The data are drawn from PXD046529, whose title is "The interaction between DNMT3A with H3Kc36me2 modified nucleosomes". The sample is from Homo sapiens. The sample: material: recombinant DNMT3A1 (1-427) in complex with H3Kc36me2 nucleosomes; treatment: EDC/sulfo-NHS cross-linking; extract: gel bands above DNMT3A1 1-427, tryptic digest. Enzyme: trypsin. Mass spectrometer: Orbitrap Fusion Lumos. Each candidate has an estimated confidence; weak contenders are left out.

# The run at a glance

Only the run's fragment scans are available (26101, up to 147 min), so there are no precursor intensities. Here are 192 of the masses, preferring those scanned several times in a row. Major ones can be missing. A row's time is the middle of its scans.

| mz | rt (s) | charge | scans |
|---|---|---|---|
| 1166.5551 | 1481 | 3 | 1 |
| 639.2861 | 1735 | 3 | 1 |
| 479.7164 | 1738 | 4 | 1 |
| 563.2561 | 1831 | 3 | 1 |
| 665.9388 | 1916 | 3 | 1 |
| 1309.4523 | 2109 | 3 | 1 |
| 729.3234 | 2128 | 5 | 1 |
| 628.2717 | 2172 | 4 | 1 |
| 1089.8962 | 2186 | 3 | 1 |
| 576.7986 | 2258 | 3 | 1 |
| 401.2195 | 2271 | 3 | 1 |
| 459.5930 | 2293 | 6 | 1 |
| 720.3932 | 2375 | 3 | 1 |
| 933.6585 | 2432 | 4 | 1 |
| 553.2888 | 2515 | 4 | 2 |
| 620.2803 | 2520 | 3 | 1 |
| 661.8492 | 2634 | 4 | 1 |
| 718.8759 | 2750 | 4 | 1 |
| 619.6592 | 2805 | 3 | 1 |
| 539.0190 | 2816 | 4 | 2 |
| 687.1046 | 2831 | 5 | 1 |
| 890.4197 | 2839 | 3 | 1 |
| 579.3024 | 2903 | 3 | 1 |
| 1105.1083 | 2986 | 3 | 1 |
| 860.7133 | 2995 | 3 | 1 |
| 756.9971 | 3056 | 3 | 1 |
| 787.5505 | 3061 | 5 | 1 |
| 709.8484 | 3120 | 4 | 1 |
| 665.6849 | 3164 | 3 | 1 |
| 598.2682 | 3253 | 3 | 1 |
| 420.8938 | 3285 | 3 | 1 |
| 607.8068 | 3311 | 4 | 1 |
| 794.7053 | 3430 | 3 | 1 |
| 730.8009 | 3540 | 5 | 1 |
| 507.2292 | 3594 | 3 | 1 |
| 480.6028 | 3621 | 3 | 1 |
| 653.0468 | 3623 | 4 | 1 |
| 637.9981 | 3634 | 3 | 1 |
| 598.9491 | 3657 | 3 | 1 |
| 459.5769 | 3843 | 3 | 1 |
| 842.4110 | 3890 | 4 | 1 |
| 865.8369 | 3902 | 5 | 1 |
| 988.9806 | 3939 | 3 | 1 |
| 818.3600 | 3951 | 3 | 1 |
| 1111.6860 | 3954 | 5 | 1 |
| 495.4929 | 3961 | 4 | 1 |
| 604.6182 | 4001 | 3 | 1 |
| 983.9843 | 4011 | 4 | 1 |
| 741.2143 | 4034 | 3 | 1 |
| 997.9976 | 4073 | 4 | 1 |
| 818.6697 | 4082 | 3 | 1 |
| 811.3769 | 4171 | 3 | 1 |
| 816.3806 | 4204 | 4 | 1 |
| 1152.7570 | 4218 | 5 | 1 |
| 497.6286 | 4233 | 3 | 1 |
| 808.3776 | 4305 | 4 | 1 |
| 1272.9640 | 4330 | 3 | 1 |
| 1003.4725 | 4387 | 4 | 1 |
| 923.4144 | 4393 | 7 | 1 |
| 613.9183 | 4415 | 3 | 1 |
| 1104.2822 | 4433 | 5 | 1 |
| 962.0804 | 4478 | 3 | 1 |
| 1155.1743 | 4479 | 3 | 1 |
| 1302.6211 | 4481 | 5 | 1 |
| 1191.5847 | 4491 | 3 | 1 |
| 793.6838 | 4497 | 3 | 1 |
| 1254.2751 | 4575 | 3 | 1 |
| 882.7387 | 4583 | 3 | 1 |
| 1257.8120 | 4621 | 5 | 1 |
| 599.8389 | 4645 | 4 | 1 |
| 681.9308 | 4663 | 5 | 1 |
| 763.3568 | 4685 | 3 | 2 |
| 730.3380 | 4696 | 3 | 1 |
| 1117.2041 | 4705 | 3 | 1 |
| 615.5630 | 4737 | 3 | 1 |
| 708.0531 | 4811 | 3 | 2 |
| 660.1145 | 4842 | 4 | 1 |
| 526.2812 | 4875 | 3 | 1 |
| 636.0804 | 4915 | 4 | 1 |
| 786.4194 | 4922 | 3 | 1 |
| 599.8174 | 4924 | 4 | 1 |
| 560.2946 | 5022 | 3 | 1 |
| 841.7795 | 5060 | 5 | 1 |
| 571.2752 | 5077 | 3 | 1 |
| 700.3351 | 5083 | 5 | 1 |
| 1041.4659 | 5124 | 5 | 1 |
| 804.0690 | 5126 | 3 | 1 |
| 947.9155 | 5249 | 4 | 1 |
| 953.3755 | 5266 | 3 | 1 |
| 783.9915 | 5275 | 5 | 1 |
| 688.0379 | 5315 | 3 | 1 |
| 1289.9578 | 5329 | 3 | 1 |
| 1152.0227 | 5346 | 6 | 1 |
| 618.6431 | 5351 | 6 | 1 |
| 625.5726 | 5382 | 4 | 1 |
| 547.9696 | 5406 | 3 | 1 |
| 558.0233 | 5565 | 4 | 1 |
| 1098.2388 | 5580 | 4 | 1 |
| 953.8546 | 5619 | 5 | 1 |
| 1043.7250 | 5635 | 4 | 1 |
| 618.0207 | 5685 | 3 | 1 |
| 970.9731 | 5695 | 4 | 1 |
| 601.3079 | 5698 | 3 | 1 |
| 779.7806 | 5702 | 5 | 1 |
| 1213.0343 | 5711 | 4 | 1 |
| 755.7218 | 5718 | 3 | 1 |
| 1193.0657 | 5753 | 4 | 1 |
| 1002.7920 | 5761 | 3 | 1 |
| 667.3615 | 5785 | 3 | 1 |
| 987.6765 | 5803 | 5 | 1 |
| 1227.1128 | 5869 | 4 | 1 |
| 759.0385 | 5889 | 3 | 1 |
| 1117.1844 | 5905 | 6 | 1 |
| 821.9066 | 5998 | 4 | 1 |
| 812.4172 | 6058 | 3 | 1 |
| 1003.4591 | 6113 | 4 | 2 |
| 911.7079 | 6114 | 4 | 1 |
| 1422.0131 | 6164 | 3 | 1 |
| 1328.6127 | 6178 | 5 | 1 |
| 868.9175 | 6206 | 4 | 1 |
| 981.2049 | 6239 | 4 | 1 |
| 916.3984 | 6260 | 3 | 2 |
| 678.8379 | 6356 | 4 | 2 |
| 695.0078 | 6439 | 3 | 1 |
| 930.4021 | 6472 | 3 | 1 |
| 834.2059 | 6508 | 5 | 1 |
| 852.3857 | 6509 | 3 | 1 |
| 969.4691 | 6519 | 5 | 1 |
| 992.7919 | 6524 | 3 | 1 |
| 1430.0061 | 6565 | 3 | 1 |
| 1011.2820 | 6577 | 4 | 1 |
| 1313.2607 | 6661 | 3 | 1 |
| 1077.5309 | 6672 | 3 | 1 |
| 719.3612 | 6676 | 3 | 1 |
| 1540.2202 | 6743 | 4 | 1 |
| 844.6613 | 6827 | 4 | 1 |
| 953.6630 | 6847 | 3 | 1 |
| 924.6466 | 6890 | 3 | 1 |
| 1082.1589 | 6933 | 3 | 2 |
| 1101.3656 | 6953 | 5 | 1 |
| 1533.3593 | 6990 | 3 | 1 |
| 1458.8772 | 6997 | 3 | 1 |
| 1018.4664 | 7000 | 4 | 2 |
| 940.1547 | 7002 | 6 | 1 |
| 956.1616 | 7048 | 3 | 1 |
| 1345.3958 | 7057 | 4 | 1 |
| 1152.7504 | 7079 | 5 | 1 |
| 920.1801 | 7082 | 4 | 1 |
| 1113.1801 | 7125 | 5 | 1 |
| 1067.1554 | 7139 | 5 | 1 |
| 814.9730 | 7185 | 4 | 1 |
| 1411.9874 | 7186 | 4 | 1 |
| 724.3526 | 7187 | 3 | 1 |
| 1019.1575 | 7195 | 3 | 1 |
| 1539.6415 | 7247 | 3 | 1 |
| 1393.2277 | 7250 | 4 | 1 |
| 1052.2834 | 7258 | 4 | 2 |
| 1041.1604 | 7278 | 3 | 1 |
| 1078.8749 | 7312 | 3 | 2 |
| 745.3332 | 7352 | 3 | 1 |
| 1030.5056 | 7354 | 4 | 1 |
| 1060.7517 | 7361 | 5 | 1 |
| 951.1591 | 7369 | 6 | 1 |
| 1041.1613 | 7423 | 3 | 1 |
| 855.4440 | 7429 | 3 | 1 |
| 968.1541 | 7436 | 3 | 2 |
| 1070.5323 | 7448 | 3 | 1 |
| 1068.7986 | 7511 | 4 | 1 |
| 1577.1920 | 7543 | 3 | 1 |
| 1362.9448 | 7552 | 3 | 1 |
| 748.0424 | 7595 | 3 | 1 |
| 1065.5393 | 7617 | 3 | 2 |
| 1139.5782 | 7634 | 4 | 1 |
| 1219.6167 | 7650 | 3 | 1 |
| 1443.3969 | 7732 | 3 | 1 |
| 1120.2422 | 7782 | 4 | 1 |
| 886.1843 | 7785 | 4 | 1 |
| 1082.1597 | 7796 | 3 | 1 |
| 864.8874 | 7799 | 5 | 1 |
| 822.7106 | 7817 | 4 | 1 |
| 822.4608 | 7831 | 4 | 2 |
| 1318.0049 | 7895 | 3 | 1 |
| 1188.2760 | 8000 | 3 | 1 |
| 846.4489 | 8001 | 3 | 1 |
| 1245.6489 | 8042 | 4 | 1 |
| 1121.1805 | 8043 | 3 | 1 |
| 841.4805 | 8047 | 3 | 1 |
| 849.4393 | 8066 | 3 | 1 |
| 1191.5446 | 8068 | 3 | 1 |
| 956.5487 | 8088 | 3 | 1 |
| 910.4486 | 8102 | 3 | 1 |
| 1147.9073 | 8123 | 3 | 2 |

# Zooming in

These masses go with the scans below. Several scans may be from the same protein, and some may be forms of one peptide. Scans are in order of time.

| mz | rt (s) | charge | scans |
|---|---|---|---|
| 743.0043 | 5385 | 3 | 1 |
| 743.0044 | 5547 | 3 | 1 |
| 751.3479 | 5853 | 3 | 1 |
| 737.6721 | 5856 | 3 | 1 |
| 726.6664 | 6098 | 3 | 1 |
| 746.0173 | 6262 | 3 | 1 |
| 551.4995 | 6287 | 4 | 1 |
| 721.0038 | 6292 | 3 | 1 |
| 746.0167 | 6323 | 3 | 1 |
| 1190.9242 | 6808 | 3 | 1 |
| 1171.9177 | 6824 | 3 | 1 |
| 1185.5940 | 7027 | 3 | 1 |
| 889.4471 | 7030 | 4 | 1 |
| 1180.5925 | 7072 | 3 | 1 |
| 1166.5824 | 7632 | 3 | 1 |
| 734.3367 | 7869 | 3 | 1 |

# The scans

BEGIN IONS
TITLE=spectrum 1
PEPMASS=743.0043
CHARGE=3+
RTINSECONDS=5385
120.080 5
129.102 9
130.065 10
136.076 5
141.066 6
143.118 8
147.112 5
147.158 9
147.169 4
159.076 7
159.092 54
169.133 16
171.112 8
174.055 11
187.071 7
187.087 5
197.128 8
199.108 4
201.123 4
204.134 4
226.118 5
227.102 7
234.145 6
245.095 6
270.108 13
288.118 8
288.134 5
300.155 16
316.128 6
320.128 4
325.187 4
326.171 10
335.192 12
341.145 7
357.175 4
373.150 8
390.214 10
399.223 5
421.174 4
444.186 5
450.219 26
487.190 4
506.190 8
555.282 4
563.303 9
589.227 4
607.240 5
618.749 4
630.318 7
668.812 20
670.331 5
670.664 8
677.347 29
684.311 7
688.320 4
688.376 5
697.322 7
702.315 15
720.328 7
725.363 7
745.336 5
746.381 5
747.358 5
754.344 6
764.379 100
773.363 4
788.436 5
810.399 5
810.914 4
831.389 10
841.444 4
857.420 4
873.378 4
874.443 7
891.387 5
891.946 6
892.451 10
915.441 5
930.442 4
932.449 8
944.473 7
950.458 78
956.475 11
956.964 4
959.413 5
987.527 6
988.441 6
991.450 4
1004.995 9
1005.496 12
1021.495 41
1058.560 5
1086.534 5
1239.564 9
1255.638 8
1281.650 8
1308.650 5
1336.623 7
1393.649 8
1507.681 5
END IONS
Fragment ions: {"129.10": "y1-H2O", "147.11": "y1", "159.08": "a2", "187.07": "b2", "234.15": "y2", "270.11": "b3-H2O", "288.12": "b3", "288.13": "int. PW[+31.9898]-CO", "316.13": "int. PW[+31.9898]", "320.13": "int. TAM[+15.9949]", "335.19": "y3", "341.15": "b4-H2O", "373.15": "int. GPW[+31.9898]", "421.17": "int. TAM[+15.9949]T", "444.19": "int. GPW[+31.9898]A", "450.22": "y4", "487.19": "int. NGPW[+31.9898]", "506.19": "b5", "563.30": "y5", "589.23": "b6-H2O", "607.24": "b6", "668.81": "y11²⁺", "677.35": "y6", "688.32": "y12-H2O²⁺", "697.32": "y12²⁺", "702.32": "b7-H2O", "720.33": "b7", "745.34": "y13-H2O²⁺", "747.36": "y7-NH3", "754.34": "y13²⁺", "764.38": "y7", "873.38": "b9-H2O", "891.39": "b9", "932.45": "y8-H2O", "950.46": "y8", "988.44": "b10", "1021.50": "y9", "1239.56": "y10", "1336.62": "y11", "1393.65": "y12", "1507.68": "y13"}
Putative peptide: GETAM[+15.9949]TINGPW[+31.9898]AWSNIDTSK
Probability correct: 90%

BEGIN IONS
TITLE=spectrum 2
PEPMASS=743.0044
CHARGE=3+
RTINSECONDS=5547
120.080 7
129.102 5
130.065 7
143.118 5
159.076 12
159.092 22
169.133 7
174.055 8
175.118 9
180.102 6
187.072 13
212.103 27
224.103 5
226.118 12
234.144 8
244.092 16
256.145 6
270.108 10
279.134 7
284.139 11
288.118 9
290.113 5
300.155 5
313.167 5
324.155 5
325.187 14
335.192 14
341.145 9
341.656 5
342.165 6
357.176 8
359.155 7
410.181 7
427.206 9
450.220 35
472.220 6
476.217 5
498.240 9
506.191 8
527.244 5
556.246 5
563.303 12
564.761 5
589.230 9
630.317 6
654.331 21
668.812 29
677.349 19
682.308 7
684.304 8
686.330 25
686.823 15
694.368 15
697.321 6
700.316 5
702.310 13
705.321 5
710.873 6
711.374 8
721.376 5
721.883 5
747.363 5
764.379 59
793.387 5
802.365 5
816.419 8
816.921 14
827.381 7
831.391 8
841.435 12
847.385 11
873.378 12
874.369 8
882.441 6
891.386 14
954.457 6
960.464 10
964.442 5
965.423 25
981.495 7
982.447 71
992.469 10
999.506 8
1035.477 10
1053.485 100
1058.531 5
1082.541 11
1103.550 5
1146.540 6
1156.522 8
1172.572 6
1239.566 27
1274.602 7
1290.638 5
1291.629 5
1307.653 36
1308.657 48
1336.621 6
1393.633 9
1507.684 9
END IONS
Same precursor as scan 1, but 3 min later. A modification may sit on another residue here, which would move the fragments between the two sites. Shared peaks include that scan's y6, y7, y10, y11, y11²⁺, y12, y12²⁺ and y13.
Fragment ions: {"129.10": "y1-H2O", "159.08": "a2", "159.09": "y3-H2O²⁺", "187.07": "b2", "234.14": "y2", "256.15": "int. PW-CO", "270.11": "b3-H2O", "284.14": "int. PW", "288.12": "b3", "290.11": "int. AW[+31.9898]", "335.19": "y3", "341.15": "b4-H2O", "359.16": "b4", "450.22": "y4", "476.22": "int. M[+15.9949]TIN", "506.19": "b5", "527.24": "y9²⁺", "563.30": "y5", "589.23": "b6-H2O", "668.81": "y11²⁺", "677.35": "y6", "697.32": "y12²⁺", "702.31": "b7-H2O", "764.38": "y7", "802.37": "y14-NH3²⁺", "873.38": "b9-H2O", "874.37": "b9-NH3", "891.39": "b9", "964.44": "y8-H2O", "965.42": "y8-NH3", "982.45": "y8", "1035.48": "y9-H2O", "1053.49": "y9", "1239.57": "y10", "1336.62": "y11", "1393.63": "y12", "1507.68": "y13"}
Putative peptide: GETAM[+15.9949]TINGPWAW[+31.9898]SNIDTSK
Probability correct: 90%

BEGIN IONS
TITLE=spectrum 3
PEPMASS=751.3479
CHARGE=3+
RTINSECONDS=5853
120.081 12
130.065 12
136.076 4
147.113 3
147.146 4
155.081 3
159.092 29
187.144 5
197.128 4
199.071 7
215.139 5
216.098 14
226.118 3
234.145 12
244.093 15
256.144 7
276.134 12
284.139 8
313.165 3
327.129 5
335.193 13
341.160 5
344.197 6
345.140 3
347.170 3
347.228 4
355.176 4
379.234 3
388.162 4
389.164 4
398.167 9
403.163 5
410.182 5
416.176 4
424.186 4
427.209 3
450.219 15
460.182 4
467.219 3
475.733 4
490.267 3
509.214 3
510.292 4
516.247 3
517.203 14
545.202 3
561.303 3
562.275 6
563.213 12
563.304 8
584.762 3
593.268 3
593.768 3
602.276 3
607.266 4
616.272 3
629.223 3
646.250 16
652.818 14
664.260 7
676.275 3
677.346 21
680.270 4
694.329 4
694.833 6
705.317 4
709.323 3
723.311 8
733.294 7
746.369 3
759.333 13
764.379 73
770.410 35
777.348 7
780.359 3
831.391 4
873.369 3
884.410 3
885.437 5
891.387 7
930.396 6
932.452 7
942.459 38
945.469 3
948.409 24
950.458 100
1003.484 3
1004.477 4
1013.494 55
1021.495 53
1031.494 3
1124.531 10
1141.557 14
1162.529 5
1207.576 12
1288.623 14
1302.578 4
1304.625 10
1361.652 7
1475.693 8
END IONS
Fragment ions: {"147.11": "y1", "155.08": "int. GP", "187.14": "int. TI-CO", "197.13": "int. TI-H2O", "215.14": "int. TI", "216.10": "a2", "234.15": "y2", "244.09": "b2", "256.14": "int. PW-CO", "284.14": "int. PW", "327.13": "b3-H2O", "335.19": "y3", "341.16": "int. GPW", "345.14": "b3", "355.18": "int. PWA", "388.16": "int. WSN", "398.17": "b4-H2O", "416.18": "b4", "450.22": "y4", "467.22": "y8-NH3²⁺", "475.73": "y8²⁺", "545.20": "b5-H2O", "563.21": "b5", "563.30": "y5", "646.25": "b6-H2O", "652.82": "y11²⁺", "664.26": "b6", "677.35": "y6", "746.37": "y7-H2O", "759.33": "b7-H2O", "764.38": "y7", "777.35": "b7", "873.37": "b8-H2O", "884.41": "b9-CH4SO", "891.39": "b8", "930.40": "b9-H2O", "932.45": "y8-H2O", "948.41": "b9", "950.46": "y8", "1003.48": "y9-H2O", "1004.48": "y9-NH3", "1021.50": "y9", "1207.58": "y10", "1302.58": "b12", "1304.63": "y11", "1361.65": "y12", "1475.69": "y13"}
Putative peptide: [+57.0215]-GETAM[+15.9949]TINGPWAWSNIDTSK
Probability correct: 40%
Other contenders: GE[+57.0215]TAM[+15.9949]TINGPWAWSNIDTSK (30%)
Too few site-determining ions to place the modification firmly.

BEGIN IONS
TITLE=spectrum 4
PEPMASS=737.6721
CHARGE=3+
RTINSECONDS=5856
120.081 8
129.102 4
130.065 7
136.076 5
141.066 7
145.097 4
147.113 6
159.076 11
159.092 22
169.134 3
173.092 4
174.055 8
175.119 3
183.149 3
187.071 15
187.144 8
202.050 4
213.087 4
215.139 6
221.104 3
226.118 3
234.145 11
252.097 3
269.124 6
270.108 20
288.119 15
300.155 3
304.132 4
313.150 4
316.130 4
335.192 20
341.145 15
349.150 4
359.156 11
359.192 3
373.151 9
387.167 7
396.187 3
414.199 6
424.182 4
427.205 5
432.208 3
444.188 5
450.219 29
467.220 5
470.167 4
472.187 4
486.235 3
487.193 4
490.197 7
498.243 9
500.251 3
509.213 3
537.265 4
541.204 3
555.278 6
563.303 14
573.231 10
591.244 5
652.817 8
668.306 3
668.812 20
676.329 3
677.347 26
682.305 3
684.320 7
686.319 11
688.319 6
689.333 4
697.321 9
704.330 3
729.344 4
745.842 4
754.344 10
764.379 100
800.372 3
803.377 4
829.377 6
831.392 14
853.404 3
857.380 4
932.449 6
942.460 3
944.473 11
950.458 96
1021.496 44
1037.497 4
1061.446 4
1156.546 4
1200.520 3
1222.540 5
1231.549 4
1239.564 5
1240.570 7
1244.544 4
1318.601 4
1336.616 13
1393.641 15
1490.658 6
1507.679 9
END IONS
Compared with scan 1, the neutral mass is about 16.00 Da lighter. Shared peaks include that scan's y9, y10, y11, y11²⁺, y12, y12²⁺, y13 and y13²⁺. Shifted by that mass: that scan's b5 to 490.20, b6 to 591.24, b7 to 704.33.
Fragment ions: {"129.10": "y1-H2O", "145.10": "int. TA-CO", "147.11": "y1", "159.08": "a2", "173.09": "int. TA", "187.07": "b2", "187.14": "int. TI-CO", "215.14": "int. TI", "234.15": "y2", "269.12": "int. NGP", "270.11": "b3-H2O", "288.12": "b3", "304.13": "int. TAM", "316.13": "int. PW[+31.9898]", "335.19": "y3", "341.15": "b4-H2O", "359.16": "b4", "373.15": "int. GPW[+31.9898]", "387.17": "int. PW[+31.9898]A", "432.21": "y4-H2O", "444.19": "int. GPW[+31.9898]A", "450.22": "y4", "467.22": "y8-NH3²⁺", "472.19": "b5-H2O", "487.19": "int. NGPW[+31.9898]", "490.20": "b5", "563.30": "y5", "573.23": "b6-H2O", "591.24": "b6", "668.81": "y11²⁺", "676.33": "a7", "677.35": "y6", "686.32": "b7-H2O", "688.32": "y12-H2O²⁺", "697.32": "y12²⁺", "704.33": "b7", "754.34": "y13²⁺", "764.38": "y7", "857.38": "b9-H2O", "932.45": "y8-H2O", "950.46": "y8", "1021.50": "y9", "1222.54": "y10-NH3", "1239.56": "y10", "1240.57": "y10+i", "1318.60": "y11-H2O", "1336.62": "y11", "1393.64": "y12", "1490.66": "y13-NH3", "1507.68": "y13"}
Putative peptide: GETAMTINGPW[+31.9898]AWSNIDTSK
Probability correct: 90%

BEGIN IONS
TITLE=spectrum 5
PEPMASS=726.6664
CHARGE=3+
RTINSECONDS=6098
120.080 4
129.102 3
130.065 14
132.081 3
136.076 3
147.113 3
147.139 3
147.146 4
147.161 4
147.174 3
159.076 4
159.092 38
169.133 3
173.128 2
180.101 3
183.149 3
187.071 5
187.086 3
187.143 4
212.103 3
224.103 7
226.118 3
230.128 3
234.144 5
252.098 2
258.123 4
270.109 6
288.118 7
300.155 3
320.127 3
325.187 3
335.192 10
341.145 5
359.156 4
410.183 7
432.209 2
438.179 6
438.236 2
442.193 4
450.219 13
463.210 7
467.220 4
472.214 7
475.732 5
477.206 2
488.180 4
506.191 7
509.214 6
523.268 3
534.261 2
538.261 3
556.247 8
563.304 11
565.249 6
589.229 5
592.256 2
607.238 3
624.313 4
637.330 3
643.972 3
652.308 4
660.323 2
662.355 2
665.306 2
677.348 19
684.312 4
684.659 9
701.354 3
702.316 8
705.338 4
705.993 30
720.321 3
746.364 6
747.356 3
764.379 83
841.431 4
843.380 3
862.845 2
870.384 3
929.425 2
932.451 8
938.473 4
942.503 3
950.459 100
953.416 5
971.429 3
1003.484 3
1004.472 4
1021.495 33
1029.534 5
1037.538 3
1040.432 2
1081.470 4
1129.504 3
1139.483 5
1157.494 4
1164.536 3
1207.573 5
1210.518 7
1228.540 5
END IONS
Relative to scan 1, this peptide measures about 49.01 Da lighter. Shared peaks include scan 1's y2, y3, y4, y5, y6, y7, y8 and y9.
Fragment ions: {"129.10": "y1-H2O", "147.11": "y1", "159.08": "a2", "187.07": "b2", "230.13": "int. WA-CO", "234.14": "y2", "252.10": "int. N[-17.0265]GP", "258.12": "int. WA", "270.11": "b3-H2O", "288.12": "b3", "320.13": "int. TAM[+15.9949]", "335.19": "y3", "341.15": "b4-H2O", "359.16": "b4", "432.21": "y4-H2O", "438.18": "int. N[-17.0265]GPW", "442.19": "b5-CH4SO", "450.22": "y4", "467.22": "y8-NH3²⁺", "475.73": "y8²⁺", "488.18": "b5-H2O", "506.19": "b5", "563.30": "y5", "589.23": "b6-H2O", "607.24": "b6", "660.32": "y6-NH3", "677.35": "y6", "702.32": "b7-H2O", "720.32": "b7", "746.36": "y7-H2O", "747.36": "y7-NH3", "764.38": "y7", "932.45": "y8-H2O", "950.46": "y8", "1003.48": "y9-H2O", "1004.47": "y9-NH3", "1021.50": "y9", "1129.50": "a11", "1139.48": "b11-H2O", "1157.49": "b11", "1164.54": "b12-CH4SO", "1207.57": "y10", "1210.52": "b12-H2O", "1228.54": "b12"}
Putative peptide: GETAM[+15.9949]TIN[-17.0265]GPWAWSNIDTSK
Probability correct: 70%

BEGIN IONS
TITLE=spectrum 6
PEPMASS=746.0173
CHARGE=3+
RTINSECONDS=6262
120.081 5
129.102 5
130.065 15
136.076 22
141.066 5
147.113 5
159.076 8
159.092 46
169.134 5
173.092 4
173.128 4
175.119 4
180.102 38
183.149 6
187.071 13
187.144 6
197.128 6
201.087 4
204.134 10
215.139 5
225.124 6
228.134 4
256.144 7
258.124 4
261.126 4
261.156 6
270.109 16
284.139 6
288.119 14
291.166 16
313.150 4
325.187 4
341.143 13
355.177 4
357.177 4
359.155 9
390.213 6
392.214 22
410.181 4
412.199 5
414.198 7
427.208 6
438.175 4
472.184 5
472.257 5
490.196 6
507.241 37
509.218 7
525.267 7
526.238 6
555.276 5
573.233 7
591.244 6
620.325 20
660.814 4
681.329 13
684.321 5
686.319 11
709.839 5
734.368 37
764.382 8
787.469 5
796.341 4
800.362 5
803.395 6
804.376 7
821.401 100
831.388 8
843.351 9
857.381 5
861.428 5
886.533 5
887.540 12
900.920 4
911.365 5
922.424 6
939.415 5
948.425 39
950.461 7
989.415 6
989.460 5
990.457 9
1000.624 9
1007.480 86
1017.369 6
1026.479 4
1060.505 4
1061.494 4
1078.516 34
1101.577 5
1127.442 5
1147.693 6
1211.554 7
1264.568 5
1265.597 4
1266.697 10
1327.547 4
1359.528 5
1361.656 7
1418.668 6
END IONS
Fragment ions: nothing assigned
Putative peptide: no reliable match

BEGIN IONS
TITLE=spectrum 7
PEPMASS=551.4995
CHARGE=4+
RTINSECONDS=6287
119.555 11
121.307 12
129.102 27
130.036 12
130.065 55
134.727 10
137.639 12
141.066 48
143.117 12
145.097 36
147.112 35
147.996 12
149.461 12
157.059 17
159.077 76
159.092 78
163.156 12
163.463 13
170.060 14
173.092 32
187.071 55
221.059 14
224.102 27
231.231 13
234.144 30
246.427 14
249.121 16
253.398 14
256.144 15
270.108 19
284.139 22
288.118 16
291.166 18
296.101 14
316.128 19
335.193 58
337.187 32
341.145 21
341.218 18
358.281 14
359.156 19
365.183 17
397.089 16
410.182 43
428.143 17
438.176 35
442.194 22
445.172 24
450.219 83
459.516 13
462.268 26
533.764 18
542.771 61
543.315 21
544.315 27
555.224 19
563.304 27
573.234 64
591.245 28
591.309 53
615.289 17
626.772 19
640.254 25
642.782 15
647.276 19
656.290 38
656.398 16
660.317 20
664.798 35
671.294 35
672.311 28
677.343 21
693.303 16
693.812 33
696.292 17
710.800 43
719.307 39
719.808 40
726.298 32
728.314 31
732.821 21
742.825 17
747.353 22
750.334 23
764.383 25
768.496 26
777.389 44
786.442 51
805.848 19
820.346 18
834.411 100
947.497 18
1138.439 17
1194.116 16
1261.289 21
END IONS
Fragment ions: nothing assigned
Putative peptide: not identified

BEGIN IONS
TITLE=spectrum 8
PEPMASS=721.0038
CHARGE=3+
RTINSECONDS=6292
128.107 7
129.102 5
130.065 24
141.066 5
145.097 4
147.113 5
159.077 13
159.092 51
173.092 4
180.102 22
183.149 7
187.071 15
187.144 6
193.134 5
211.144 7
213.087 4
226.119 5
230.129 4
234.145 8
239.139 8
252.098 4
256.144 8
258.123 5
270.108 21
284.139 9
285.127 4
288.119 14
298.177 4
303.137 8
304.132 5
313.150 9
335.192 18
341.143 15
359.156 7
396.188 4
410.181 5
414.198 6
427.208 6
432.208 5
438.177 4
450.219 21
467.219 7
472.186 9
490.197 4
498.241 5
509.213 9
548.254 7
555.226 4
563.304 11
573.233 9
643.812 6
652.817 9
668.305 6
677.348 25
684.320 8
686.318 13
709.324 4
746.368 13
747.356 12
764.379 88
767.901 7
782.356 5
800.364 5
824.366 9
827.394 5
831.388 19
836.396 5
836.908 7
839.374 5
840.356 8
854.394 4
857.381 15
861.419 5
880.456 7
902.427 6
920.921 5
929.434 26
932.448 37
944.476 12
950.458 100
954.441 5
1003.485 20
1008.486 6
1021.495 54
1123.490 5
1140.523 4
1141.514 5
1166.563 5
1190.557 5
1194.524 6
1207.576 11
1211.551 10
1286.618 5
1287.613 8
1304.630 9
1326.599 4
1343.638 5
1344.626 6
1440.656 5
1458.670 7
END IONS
Relative to scan 4, this peptide measures about 50.00 Da lighter. The peaks in common include that scan's y2, y3, y4, y5, y6, y7, y8 and y9.
Fragment ions: {"129.10": "y1-H2O", "145.10": "int. TA-CO", "147.11": "y1", "159.08": "a2", "173.09": "int. TA", "187.07": "b2", "230.13": "int. WA-CO", "234.15": "y2", "256.14": "int. PW-CO", "258.12": "int. WA", "270.11": "b3-H2O", "284.14": "int. PW", "288.12": "b3", "304.13": "int. TAM", "335.19": "y3", "341.14": "b4-H2O", "359.16": "b4", "432.21": "y4-H2O", "450.22": "y4", "467.22": "y8-NH3²⁺", "472.19": "b5-H2O", "490.20": "b5", "555.23": "b6-H2O", "563.30": "y5", "573.23": "b6", "643.81": "y11-H2O²⁺", "652.82": "y11²⁺", "668.31": "b7-H2O", "677.35": "y6", "686.32": "b7", "746.37": "y7-H2O", "747.36": "y7-NH3", "764.38": "y7", "782.36": "b8-H2O", "800.36": "b8", "839.37": "b9-H2O", "840.36": "b9-NH3", "857.38": "b9", "932.45": "y8-H2O", "950.46": "y8", "954.44": "b10", "1003.49": "y9-H2O", "1021.50": "y9", "1123.49": "b11-NH3", "1140.52": "b11", "1190.56": "y10-NH3", "1194.52": "b12-NH3", "1207.58": "y10", "1211.55": "b12", "1286.62": "y11-H2O", "1287.61": "y11-H2O+i", "1304.63": "y11", "1343.64": "y12-H2O", "1344.63": "y12-NH3", "1458.67": "y13-NH3"}
Putative peptide: GETAMT[-18.0106]INGPWAWSNIDTSK
Probability correct: 90%

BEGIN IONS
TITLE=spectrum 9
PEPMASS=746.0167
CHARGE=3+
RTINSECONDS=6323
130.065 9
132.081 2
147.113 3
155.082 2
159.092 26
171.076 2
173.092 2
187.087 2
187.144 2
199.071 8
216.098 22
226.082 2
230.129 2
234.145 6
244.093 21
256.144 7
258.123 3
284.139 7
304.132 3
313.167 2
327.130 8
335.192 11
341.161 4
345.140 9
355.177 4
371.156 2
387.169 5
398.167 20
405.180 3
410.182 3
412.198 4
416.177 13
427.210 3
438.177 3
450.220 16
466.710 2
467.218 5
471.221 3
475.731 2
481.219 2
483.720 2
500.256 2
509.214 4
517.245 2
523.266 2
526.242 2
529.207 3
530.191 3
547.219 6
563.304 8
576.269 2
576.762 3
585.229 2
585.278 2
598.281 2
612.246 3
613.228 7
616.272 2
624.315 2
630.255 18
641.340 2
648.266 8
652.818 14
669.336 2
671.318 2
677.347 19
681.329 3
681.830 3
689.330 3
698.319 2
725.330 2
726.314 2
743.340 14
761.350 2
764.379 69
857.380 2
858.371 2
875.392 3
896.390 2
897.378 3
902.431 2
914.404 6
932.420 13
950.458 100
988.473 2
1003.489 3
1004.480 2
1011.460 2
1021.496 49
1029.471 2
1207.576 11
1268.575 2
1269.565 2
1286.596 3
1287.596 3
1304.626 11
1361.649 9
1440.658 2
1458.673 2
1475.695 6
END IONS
Fragment ions: {"147.11": "y1", "155.08": "int. GP", "173.09": "int. TA", "216.10": "a2", "226.08": "b2-H2O", "230.13": "int. WA-CO", "234.15": "y2", "244.09": "b2", "256.14": "int. PW-CO", "258.12": "int. WA", "284.14": "int. PW", "304.13": "int. TAM", "327.13": "b3-H2O", "335.19": "y3", "341.16": "int. GPW", "345.14": "b3", "355.18": "int. PWA", "398.17": "b4-H2O", "405.18": "int. TAMT", "412.20": "int. GPWA", "416.18": "b4", "450.22": "y4", "467.22": "y8-NH3²⁺", "475.73": "y8²⁺", "529.21": "b5-H2O", "547.22": "b5", "563.30": "y5", "630.26": "b6-H2O", "648.27": "b6", "652.82": "y11²⁺", "677.35": "y6", "681.33": "y12²⁺", "681.83": "y12²⁺+i", "743.34": "b7-H2O", "761.35": "b7", "764.38": "y7", "857.38": "b8-H2O", "858.37": "b8-NH3", "875.39": "b8", "914.40": "b9-H2O", "932.42": "b9", "950.46": "y8", "988.47": "y18-NH3²⁺", "1003.49": "y9-H2O", "1011.46": "b10-H2O", "1021.50": "y9", "1029.47": "b10", "1207.58": "y10", "1268.58": "b12-H2O", "1269.57": "b12-NH3", "1286.60": "b12", "1287.60": "y11-NH3", "1304.63": "y11", "1361.65": "y12", "1458.67": "y13-NH3", "1475.70": "y13"}
Putative peptide: GE[+57.0215]TAMTINGPWAWSNIDTSK
Probability correct: 45%
Other contenders: [+57.0215]-GETAMTINGPWAWSNIDTSK (25%)
Too few site-determining ions to place the modification firmly.

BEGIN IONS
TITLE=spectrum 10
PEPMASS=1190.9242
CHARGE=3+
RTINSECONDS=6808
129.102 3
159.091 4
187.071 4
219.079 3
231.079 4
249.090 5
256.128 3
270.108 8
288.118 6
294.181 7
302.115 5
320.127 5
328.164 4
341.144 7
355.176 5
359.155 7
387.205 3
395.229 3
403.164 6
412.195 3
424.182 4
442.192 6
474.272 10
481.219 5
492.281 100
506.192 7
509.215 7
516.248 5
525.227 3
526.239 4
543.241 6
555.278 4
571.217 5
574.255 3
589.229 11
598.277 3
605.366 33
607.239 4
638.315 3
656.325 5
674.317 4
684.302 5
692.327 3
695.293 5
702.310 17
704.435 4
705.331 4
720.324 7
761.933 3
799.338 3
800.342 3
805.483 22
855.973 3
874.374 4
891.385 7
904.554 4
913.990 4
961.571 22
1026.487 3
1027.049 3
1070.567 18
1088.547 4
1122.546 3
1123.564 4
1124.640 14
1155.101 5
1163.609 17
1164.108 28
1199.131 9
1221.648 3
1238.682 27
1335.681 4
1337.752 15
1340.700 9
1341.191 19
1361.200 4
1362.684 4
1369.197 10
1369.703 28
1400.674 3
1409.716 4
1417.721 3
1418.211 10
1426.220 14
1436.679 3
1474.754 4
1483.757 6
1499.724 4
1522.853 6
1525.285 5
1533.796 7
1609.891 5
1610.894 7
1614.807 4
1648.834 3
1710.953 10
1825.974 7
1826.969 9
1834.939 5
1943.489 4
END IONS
Against scan 2, this peptide measures about 1343.76 Da heavier. Recurring here: that scan's b2, b3, b4, b5 and b9. Shifted by that mass, divided by the ion's charge: scan 2's y9²⁺ to 1199.13 (y21²⁺ here), y11²⁺ to 1340.70 (y23²⁺ here), y12²⁺ to 1369.20 (y24²⁺ here).
Fragment ions: {"129.10": "y1-H2O", "159.09": "imm W", "187.07": "b2", "219.08": "int. AM[+15.9949]", "231.08": "int. M[+15.9949]T-H2O", "249.09": "int. M[+15.9949]T", "270.11": "b3-H2O", "288.12": "b3", "294.18": "y2", "302.12": "int. TAM[+15.9949]-H2O", "320.13": "int. TAM[+15.9949]", "341.14": "b4-H2O", "355.18": "int. PWA", "359.16": "b4", "395.23": "y3", "412.20": "int. GPWA", "442.19": "b5-CH4SO", "474.27": "y4-H2O", "492.28": "y4", "506.19": "b5", "543.24": "b6-CH4SO", "589.23": "b6-H2O", "605.37": "y5", "607.24": "b6", "656.33": "b7-CH4SO", "692.33": "a7", "702.31": "b7-H2O", "704.44": "y6", "720.32": "b7", "761.93": "y13²⁺", "805.48": "y7", "855.97": "y15²⁺", "874.37": "b9-NH3", "891.39": "b9", "904.55": "y8", "961.57": "y9", "1027.05": "y18²⁺", "1070.57": "y19²⁺", "1124.64": "y10", "1155.10": "y20-NH3²⁺", "1163.61": "y20²⁺", "1164.11": "y20²⁺+i", "1199.13": "y21²⁺", "1221.65": "y11-NH3", "1238.68": "y11", "1337.75": "y12", "1340.70": "y23²⁺", "1341.19": "y23²⁺+i", "1369.20": "y24²⁺", "1369.70": "y24²⁺+i", "1417.72": "y25-NH3²⁺", "1418.21": "y25-NH3²⁺+i", "1426.22": "y25²⁺", "1522.85": "y13", "1609.89": "y14", "1610.89": "y14+i", "1710.95": "y15", "1825.97": "y16", "1826.97": "y16+i"}
Putative peptide: GETAM[+15.9949]TINGPWAWSNIDTSK[+57.0215]VNYGVTVLPTFK
Probability correct: 90%

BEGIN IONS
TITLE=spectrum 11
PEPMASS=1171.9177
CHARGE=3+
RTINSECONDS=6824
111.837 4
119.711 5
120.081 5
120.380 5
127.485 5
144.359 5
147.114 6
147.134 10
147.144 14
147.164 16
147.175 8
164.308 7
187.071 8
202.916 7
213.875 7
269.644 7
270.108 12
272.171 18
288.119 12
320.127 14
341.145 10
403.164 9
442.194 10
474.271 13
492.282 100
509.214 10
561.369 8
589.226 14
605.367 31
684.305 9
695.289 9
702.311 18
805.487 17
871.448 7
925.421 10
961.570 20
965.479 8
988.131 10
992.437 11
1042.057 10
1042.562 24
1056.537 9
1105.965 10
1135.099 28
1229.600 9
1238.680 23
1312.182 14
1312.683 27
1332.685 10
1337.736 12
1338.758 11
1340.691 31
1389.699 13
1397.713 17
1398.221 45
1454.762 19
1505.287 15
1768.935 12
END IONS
Relative to scan 10, this peptide measures about 57.02 Da lighter. The peaks in common include that scan's b2, b3, y4, y5, y7, y9, y11 and y12. Shifted by that mass, divided by the ion's charge: scan 10's y16 to 1768.94, y19²⁺ to 1042.06, y20²⁺ to 1135.10, y23²⁺ to 1312.18, y24²⁺ to 1340.69.
Fragment ions: {"120.08": "imm F", "147.11": "y1", "187.07": "b2", "270.11": "b3-H2O", "288.12": "b3", "320.13": "int. TAM[+15.9949]", "341.15": "b4-H2O", "442.19": "b5-CH4SO", "474.27": "y4-H2O", "492.28": "y4", "589.23": "b6-H2O", "605.37": "y5", "702.31": "b7-H2O", "805.49": "y7", "961.57": "y9", "1042.06": "y19²⁺", "1042.56": "y19²⁺+i", "1135.10": "y20²⁺", "1238.68": "y11", "1312.18": "y23²⁺", "1312.68": "y23²⁺+i", "1337.74": "y12", "1340.69": "y24²⁺", "1397.71": "y25²⁺", "1398.22": "y25²⁺+i", "1768.94": "y16"}
Putative peptide: GETAM[+15.9949]TINGPWAWSNIDTSKVNYGVTVLPTFK
Probability correct: 90%

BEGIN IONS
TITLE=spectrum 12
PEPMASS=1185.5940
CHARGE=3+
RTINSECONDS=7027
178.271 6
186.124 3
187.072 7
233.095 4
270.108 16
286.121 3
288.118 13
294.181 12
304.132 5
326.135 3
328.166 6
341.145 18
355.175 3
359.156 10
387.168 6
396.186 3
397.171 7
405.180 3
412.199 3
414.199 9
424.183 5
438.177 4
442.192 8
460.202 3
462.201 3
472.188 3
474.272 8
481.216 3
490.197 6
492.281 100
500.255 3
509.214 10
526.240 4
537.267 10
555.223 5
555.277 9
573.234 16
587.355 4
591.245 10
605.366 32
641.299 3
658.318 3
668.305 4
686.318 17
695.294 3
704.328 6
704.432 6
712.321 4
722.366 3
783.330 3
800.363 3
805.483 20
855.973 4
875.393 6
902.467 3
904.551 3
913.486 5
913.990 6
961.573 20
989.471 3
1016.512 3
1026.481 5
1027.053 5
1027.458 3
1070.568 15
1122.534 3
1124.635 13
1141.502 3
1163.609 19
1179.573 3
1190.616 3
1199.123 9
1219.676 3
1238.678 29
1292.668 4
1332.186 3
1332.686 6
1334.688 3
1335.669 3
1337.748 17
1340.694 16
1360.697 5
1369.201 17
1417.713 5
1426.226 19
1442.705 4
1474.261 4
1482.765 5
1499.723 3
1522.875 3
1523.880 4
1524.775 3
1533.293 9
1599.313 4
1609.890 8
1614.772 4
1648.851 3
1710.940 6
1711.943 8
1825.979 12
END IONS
Compared with scan 10, this peptide measures about 15.99 Da lighter. The peaks in common include scan 10's y16, y18²⁺, y19²⁺, y20²⁺, y21²⁺, y23²⁺, y24²⁺ and y25²⁺. Shifted by that mass: scan 10's b5 to 490.20, b6 to 591.25, b7 to 704.33, b9 to 875.39.
Fragment ions: {"187.07": "b2", "233.10": "int. MT", "270.11": "b3-H2O", "286.12": "int. TAM-H2O", "288.12": "b3", "294.18": "y2", "304.13": "int. TAM", "341.15": "b4-H2O", "355.18": "int. PWA", "359.16": "b4", "405.18": "int. TAMT", "412.20": "int. GPWA", "462.20": "a5", "472.19": "b5-H2O", "474.27": "y4-H2O", "490.20": "b5", "492.28": "y4", "573.23": "b6-H2O", "587.36": "y5-H2O", "591.25": "b6", "605.37": "y5", "686.32": "b7-H2O", "704.33": "b7", "704.43": "y6", "800.36": "b8-H2O", "805.48": "y7", "855.97": "y15²⁺", "875.39": "b9", "904.55": "y8", "913.49": "y16²⁺", "913.99": "y16²⁺+i", "961.57": "y9", "1027.05": "y18²⁺", "1070.57": "y19²⁺", "1124.64": "y10", "1141.50": "b11-NH3", "1163.61": "y20²⁺", "1190.62": "y21-NH3²⁺", "1199.12": "y21²⁺", "1238.68": "y11", "1332.19": "y23-NH3²⁺", "1332.69": "y23-NH3²⁺+i", "1337.75": "y12", "1340.69": "y23²⁺", "1360.70": "y24-NH3²⁺", "1369.20": "y24²⁺", "1417.71": "y25-NH3²⁺", "1426.23": "y25²⁺", "1474.26": "y26-NH3²⁺", "1482.77": "y26²⁺", "1522.88": "y13", "1523.88": "y13+i", "1524.78": "y27-NH3²⁺", "1533.29": "y27²⁺", "1609.89": "y14", "1710.94": "y15", "1711.94": "y15+i", "1825.98": "y16"}
Putative peptide: GETAMTINGPWAWSNIDTSK[+57.0215]VNYGVTVLPTFK
Probability correct: 90%

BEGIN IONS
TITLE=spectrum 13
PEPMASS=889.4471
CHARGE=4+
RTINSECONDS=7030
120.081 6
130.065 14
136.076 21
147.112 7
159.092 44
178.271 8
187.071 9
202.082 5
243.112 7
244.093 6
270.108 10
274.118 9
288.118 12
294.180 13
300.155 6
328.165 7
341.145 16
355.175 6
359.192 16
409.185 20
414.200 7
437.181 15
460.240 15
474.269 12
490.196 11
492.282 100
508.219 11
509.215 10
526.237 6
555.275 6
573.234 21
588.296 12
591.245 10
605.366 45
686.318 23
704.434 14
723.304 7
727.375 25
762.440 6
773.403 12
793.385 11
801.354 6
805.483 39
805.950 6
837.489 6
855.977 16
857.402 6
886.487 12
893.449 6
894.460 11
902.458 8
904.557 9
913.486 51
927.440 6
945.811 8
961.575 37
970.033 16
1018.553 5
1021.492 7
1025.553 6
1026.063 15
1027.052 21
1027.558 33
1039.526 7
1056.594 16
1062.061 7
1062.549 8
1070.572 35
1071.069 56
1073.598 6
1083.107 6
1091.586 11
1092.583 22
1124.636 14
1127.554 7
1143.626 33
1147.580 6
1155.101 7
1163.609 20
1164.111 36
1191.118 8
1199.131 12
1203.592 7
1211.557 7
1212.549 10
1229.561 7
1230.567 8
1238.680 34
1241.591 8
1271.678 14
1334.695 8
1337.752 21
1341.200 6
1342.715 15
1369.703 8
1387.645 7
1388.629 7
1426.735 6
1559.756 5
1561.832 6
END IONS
Same neutral mass as scan 12, in a different charge state and at about the same time. Shared peaks include that scan's y11, y12, y15²⁺, y16²⁺, y18²⁺, y19²⁺, y20²⁺ and y21²⁺.
Fragment ions: {"120.08": "imm F", "136.08": "imm Y", "147.11": "y1", "159.09": "imm W", "187.07": "b2", "202.08": "int. SN", "270.11": "b3-H2O", "274.12": "int. WS", "288.12": "b3", "294.18": "y2", "341.15": "b4-H2O", "355.18": "int. PWA", "474.27": "y4-H2O", "490.20": "b5", "492.28": "y4", "573.23": "b6-H2O", "591.25": "b6", "605.37": "y5", "686.32": "b7-H2O", "704.43": "y6", "801.35": "b8-NH3", "805.48": "y7", "855.98": "y15²⁺", "904.56": "y8", "913.49": "y16²⁺", "961.58": "y9", "970.03": "y17²⁺", "1027.05": "y18²⁺", "1027.56": "y18²⁺+i", "1062.06": "y19-NH3²⁺", "1070.57": "y19²⁺", "1071.07": "y19²⁺+i", "1124.64": "y10", "1155.10": "y20-NH3²⁺", "1163.61": "y20²⁺", "1164.11": "y20²⁺+i", "1199.13": "y21²⁺", "1211.56": "b12-H2O", "1212.55": "b12-NH3", "1229.56": "b12", "1230.57": "b12+i", "1238.68": "y11", "1337.75": "y12"}
Putative peptide: GETAMTINGPWAWSNIDTSK[+57.0215]VNYGVTVLPTFK
Probability correct: 70%

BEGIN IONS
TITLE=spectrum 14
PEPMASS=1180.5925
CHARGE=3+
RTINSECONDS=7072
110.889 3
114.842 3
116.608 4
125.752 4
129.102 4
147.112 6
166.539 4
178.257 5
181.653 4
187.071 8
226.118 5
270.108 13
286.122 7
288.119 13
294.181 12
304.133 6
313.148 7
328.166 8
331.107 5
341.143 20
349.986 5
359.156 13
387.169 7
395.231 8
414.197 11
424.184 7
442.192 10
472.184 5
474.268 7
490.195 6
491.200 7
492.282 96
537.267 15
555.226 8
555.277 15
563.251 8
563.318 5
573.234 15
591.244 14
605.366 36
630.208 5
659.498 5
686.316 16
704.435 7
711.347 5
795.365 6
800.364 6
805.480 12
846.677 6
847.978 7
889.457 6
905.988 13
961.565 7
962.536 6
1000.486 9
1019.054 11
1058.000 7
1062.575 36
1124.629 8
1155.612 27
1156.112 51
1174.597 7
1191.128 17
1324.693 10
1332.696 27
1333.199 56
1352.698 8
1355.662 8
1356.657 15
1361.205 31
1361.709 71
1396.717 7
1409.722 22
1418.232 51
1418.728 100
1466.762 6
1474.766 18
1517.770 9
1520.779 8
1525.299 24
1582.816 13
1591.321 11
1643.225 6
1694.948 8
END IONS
Fragment ions: nothing assigned
Putative peptide: not identified

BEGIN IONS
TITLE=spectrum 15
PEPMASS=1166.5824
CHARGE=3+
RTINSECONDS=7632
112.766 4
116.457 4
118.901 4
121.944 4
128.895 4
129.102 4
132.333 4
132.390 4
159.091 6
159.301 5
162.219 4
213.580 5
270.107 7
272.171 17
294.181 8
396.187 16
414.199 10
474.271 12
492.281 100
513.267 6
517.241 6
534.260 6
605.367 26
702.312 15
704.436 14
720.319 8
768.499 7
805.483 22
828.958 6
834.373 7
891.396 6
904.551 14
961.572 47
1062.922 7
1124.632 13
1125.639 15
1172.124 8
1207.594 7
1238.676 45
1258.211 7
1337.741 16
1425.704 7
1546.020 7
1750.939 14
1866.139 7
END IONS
Relative to scan 12, the neutral mass is about 57.03 Da lighter. The peaks in common include that scan's y5, y6, y7, y8, y9, y10, y11 and y12.
Fragment ions: {"129.10": "y1-H2O", "159.09": "imm W", "270.11": "b3-H2O", "294.18": "y2", "474.27": "y4-H2O", "492.28": "y4", "605.37": "y5", "704.44": "y6", "805.48": "y7", "904.55": "y8", "961.57": "y9", "1124.63": "y10", "1125.64": "y10+i", "1238.68": "y11", "1337.74": "y12", "1750.94": "y16-H2O"}
Putative peptide: GETAMTINGPWAWSNIDTSKVNYGVTVLPTFK
Probability correct: 90%

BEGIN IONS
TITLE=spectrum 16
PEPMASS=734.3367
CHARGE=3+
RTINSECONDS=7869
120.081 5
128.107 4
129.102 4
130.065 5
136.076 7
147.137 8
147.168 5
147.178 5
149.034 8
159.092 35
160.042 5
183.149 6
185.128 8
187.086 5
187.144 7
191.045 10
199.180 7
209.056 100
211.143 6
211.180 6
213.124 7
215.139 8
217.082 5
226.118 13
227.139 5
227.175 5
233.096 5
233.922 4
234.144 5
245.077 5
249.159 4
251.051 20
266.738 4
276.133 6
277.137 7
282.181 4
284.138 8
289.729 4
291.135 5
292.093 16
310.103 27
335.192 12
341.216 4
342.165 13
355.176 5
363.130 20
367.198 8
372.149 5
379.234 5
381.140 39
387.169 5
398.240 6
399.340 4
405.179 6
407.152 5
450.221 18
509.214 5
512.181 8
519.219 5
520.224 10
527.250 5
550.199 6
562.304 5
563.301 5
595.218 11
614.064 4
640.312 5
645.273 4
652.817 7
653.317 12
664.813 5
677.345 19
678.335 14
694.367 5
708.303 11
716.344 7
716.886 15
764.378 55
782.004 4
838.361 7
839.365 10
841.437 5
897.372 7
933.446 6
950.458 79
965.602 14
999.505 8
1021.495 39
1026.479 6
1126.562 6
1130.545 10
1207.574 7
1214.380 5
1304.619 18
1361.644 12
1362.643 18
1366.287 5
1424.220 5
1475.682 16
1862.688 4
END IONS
Against scan 4, this peptide measures about 10.01 Da lighter. The peaks in common include that scan's y2, y3, y4, y5, y6, y7, y8 and y9.
Fragment ions: {"129.10": "y1-H2O", "159.09": "y3-H2O²⁺", "187.14": "int. TI-CO", "191.05": "b2-H2O", "209.06": "b2", "215.14": "int. TI", "217.08": "int. DT", "233.10": "int. MT", "234.14": "y2", "284.14": "int. PW", "292.09": "b3-H2O", "310.10": "b3", "335.19": "y3", "355.18": "int. PWA", "363.13": "b4-H2O", "381.14": "b4", "405.18": "int. TAMT", "450.22": "y4", "512.18": "b5", "563.30": "y5", "595.22": "b6-H2O", "652.82": "y11²⁺", "677.35": "y6", "708.30": "b7-H2O", "764.38": "y7", "897.37": "b9", "933.45": "y8-NH3", "950.46": "y8", "1021.50": "y9", "1207.57": "y10", "1304.62": "y11", "1361.64": "y12", "1362.64": "y12+i", "1475.68": "y13"}
Putative peptide: GETAMTINGPWAWSNIDTSK with a sodium ion in place of a proton (+21.982 Da); the site is not settled
Probability correct: 90%

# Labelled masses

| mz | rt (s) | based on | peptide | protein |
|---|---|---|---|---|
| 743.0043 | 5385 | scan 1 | GETAM[+15.9949]TINGPW[+31.9898]AWSNIDTSK | malE |
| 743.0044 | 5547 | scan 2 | GETAM[+15.9949]TINGPWAW[+31.9898]SNIDTSK | malE |
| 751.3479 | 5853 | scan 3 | [+57.0215]-GETAM[+15.9949]TINGPWAWSNIDTSK (only a guess) | malE, if the peptide is right |
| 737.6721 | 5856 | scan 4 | GETAMTINGPW[+31.9898]AWSNIDTSK | malE |
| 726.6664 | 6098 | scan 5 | GETAM[+15.9949]TIN[-17.0265]GPWAWSNIDTSK (uncertain) | malE, if the peptide is right |
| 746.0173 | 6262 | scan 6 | no label | - |
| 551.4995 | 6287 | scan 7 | no label | - |
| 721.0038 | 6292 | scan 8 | GETAMT[-18.0106]INGPWAWSNIDTSK | malE |
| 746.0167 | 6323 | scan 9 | GE[+57.0215]TAMTINGPWAWSNIDTSK (only a guess) | malE, if the peptide is right |
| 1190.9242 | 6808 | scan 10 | GETAM[+15.9949]TINGPWAWSNIDTSK[+57.0215]VNYGVTVLPTFK | malE |
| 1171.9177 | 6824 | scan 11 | GETAM[+15.9949]TINGPWAWSNIDTSKVNYGVTVLPTFK | malE |
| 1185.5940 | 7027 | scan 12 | GETAMTINGPWAWSNIDTSK[+57.0215]VNYGVTVLPTFK | malE |
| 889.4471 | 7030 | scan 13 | GETAMTINGPWAWSNIDTSK[+57.0215]VNYGVTVLPTFK (uncertain) | malE, if the peptide is right |
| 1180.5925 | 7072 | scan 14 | no label | - |
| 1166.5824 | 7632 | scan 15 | GETAMTINGPWAWSNIDTSKVNYGVTVLPTFK | malE |
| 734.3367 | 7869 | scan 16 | GETAMTINGPWAWSNIDTSK, carrying a sodium ion in place of a proton (+21.982 Da) at an undetermined site | malE |

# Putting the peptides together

- Scans 1, 2, 4, 8, 10, 11, 12, 15 and 16: 2 peptides of Maltose/maltodextrin-binding periplasmic protein (malE, P0AEX9, Escherichia coli). These scans cover residues 246-277 of its 396 residues. Scans 3, 5, 9 and 13 may belong here too.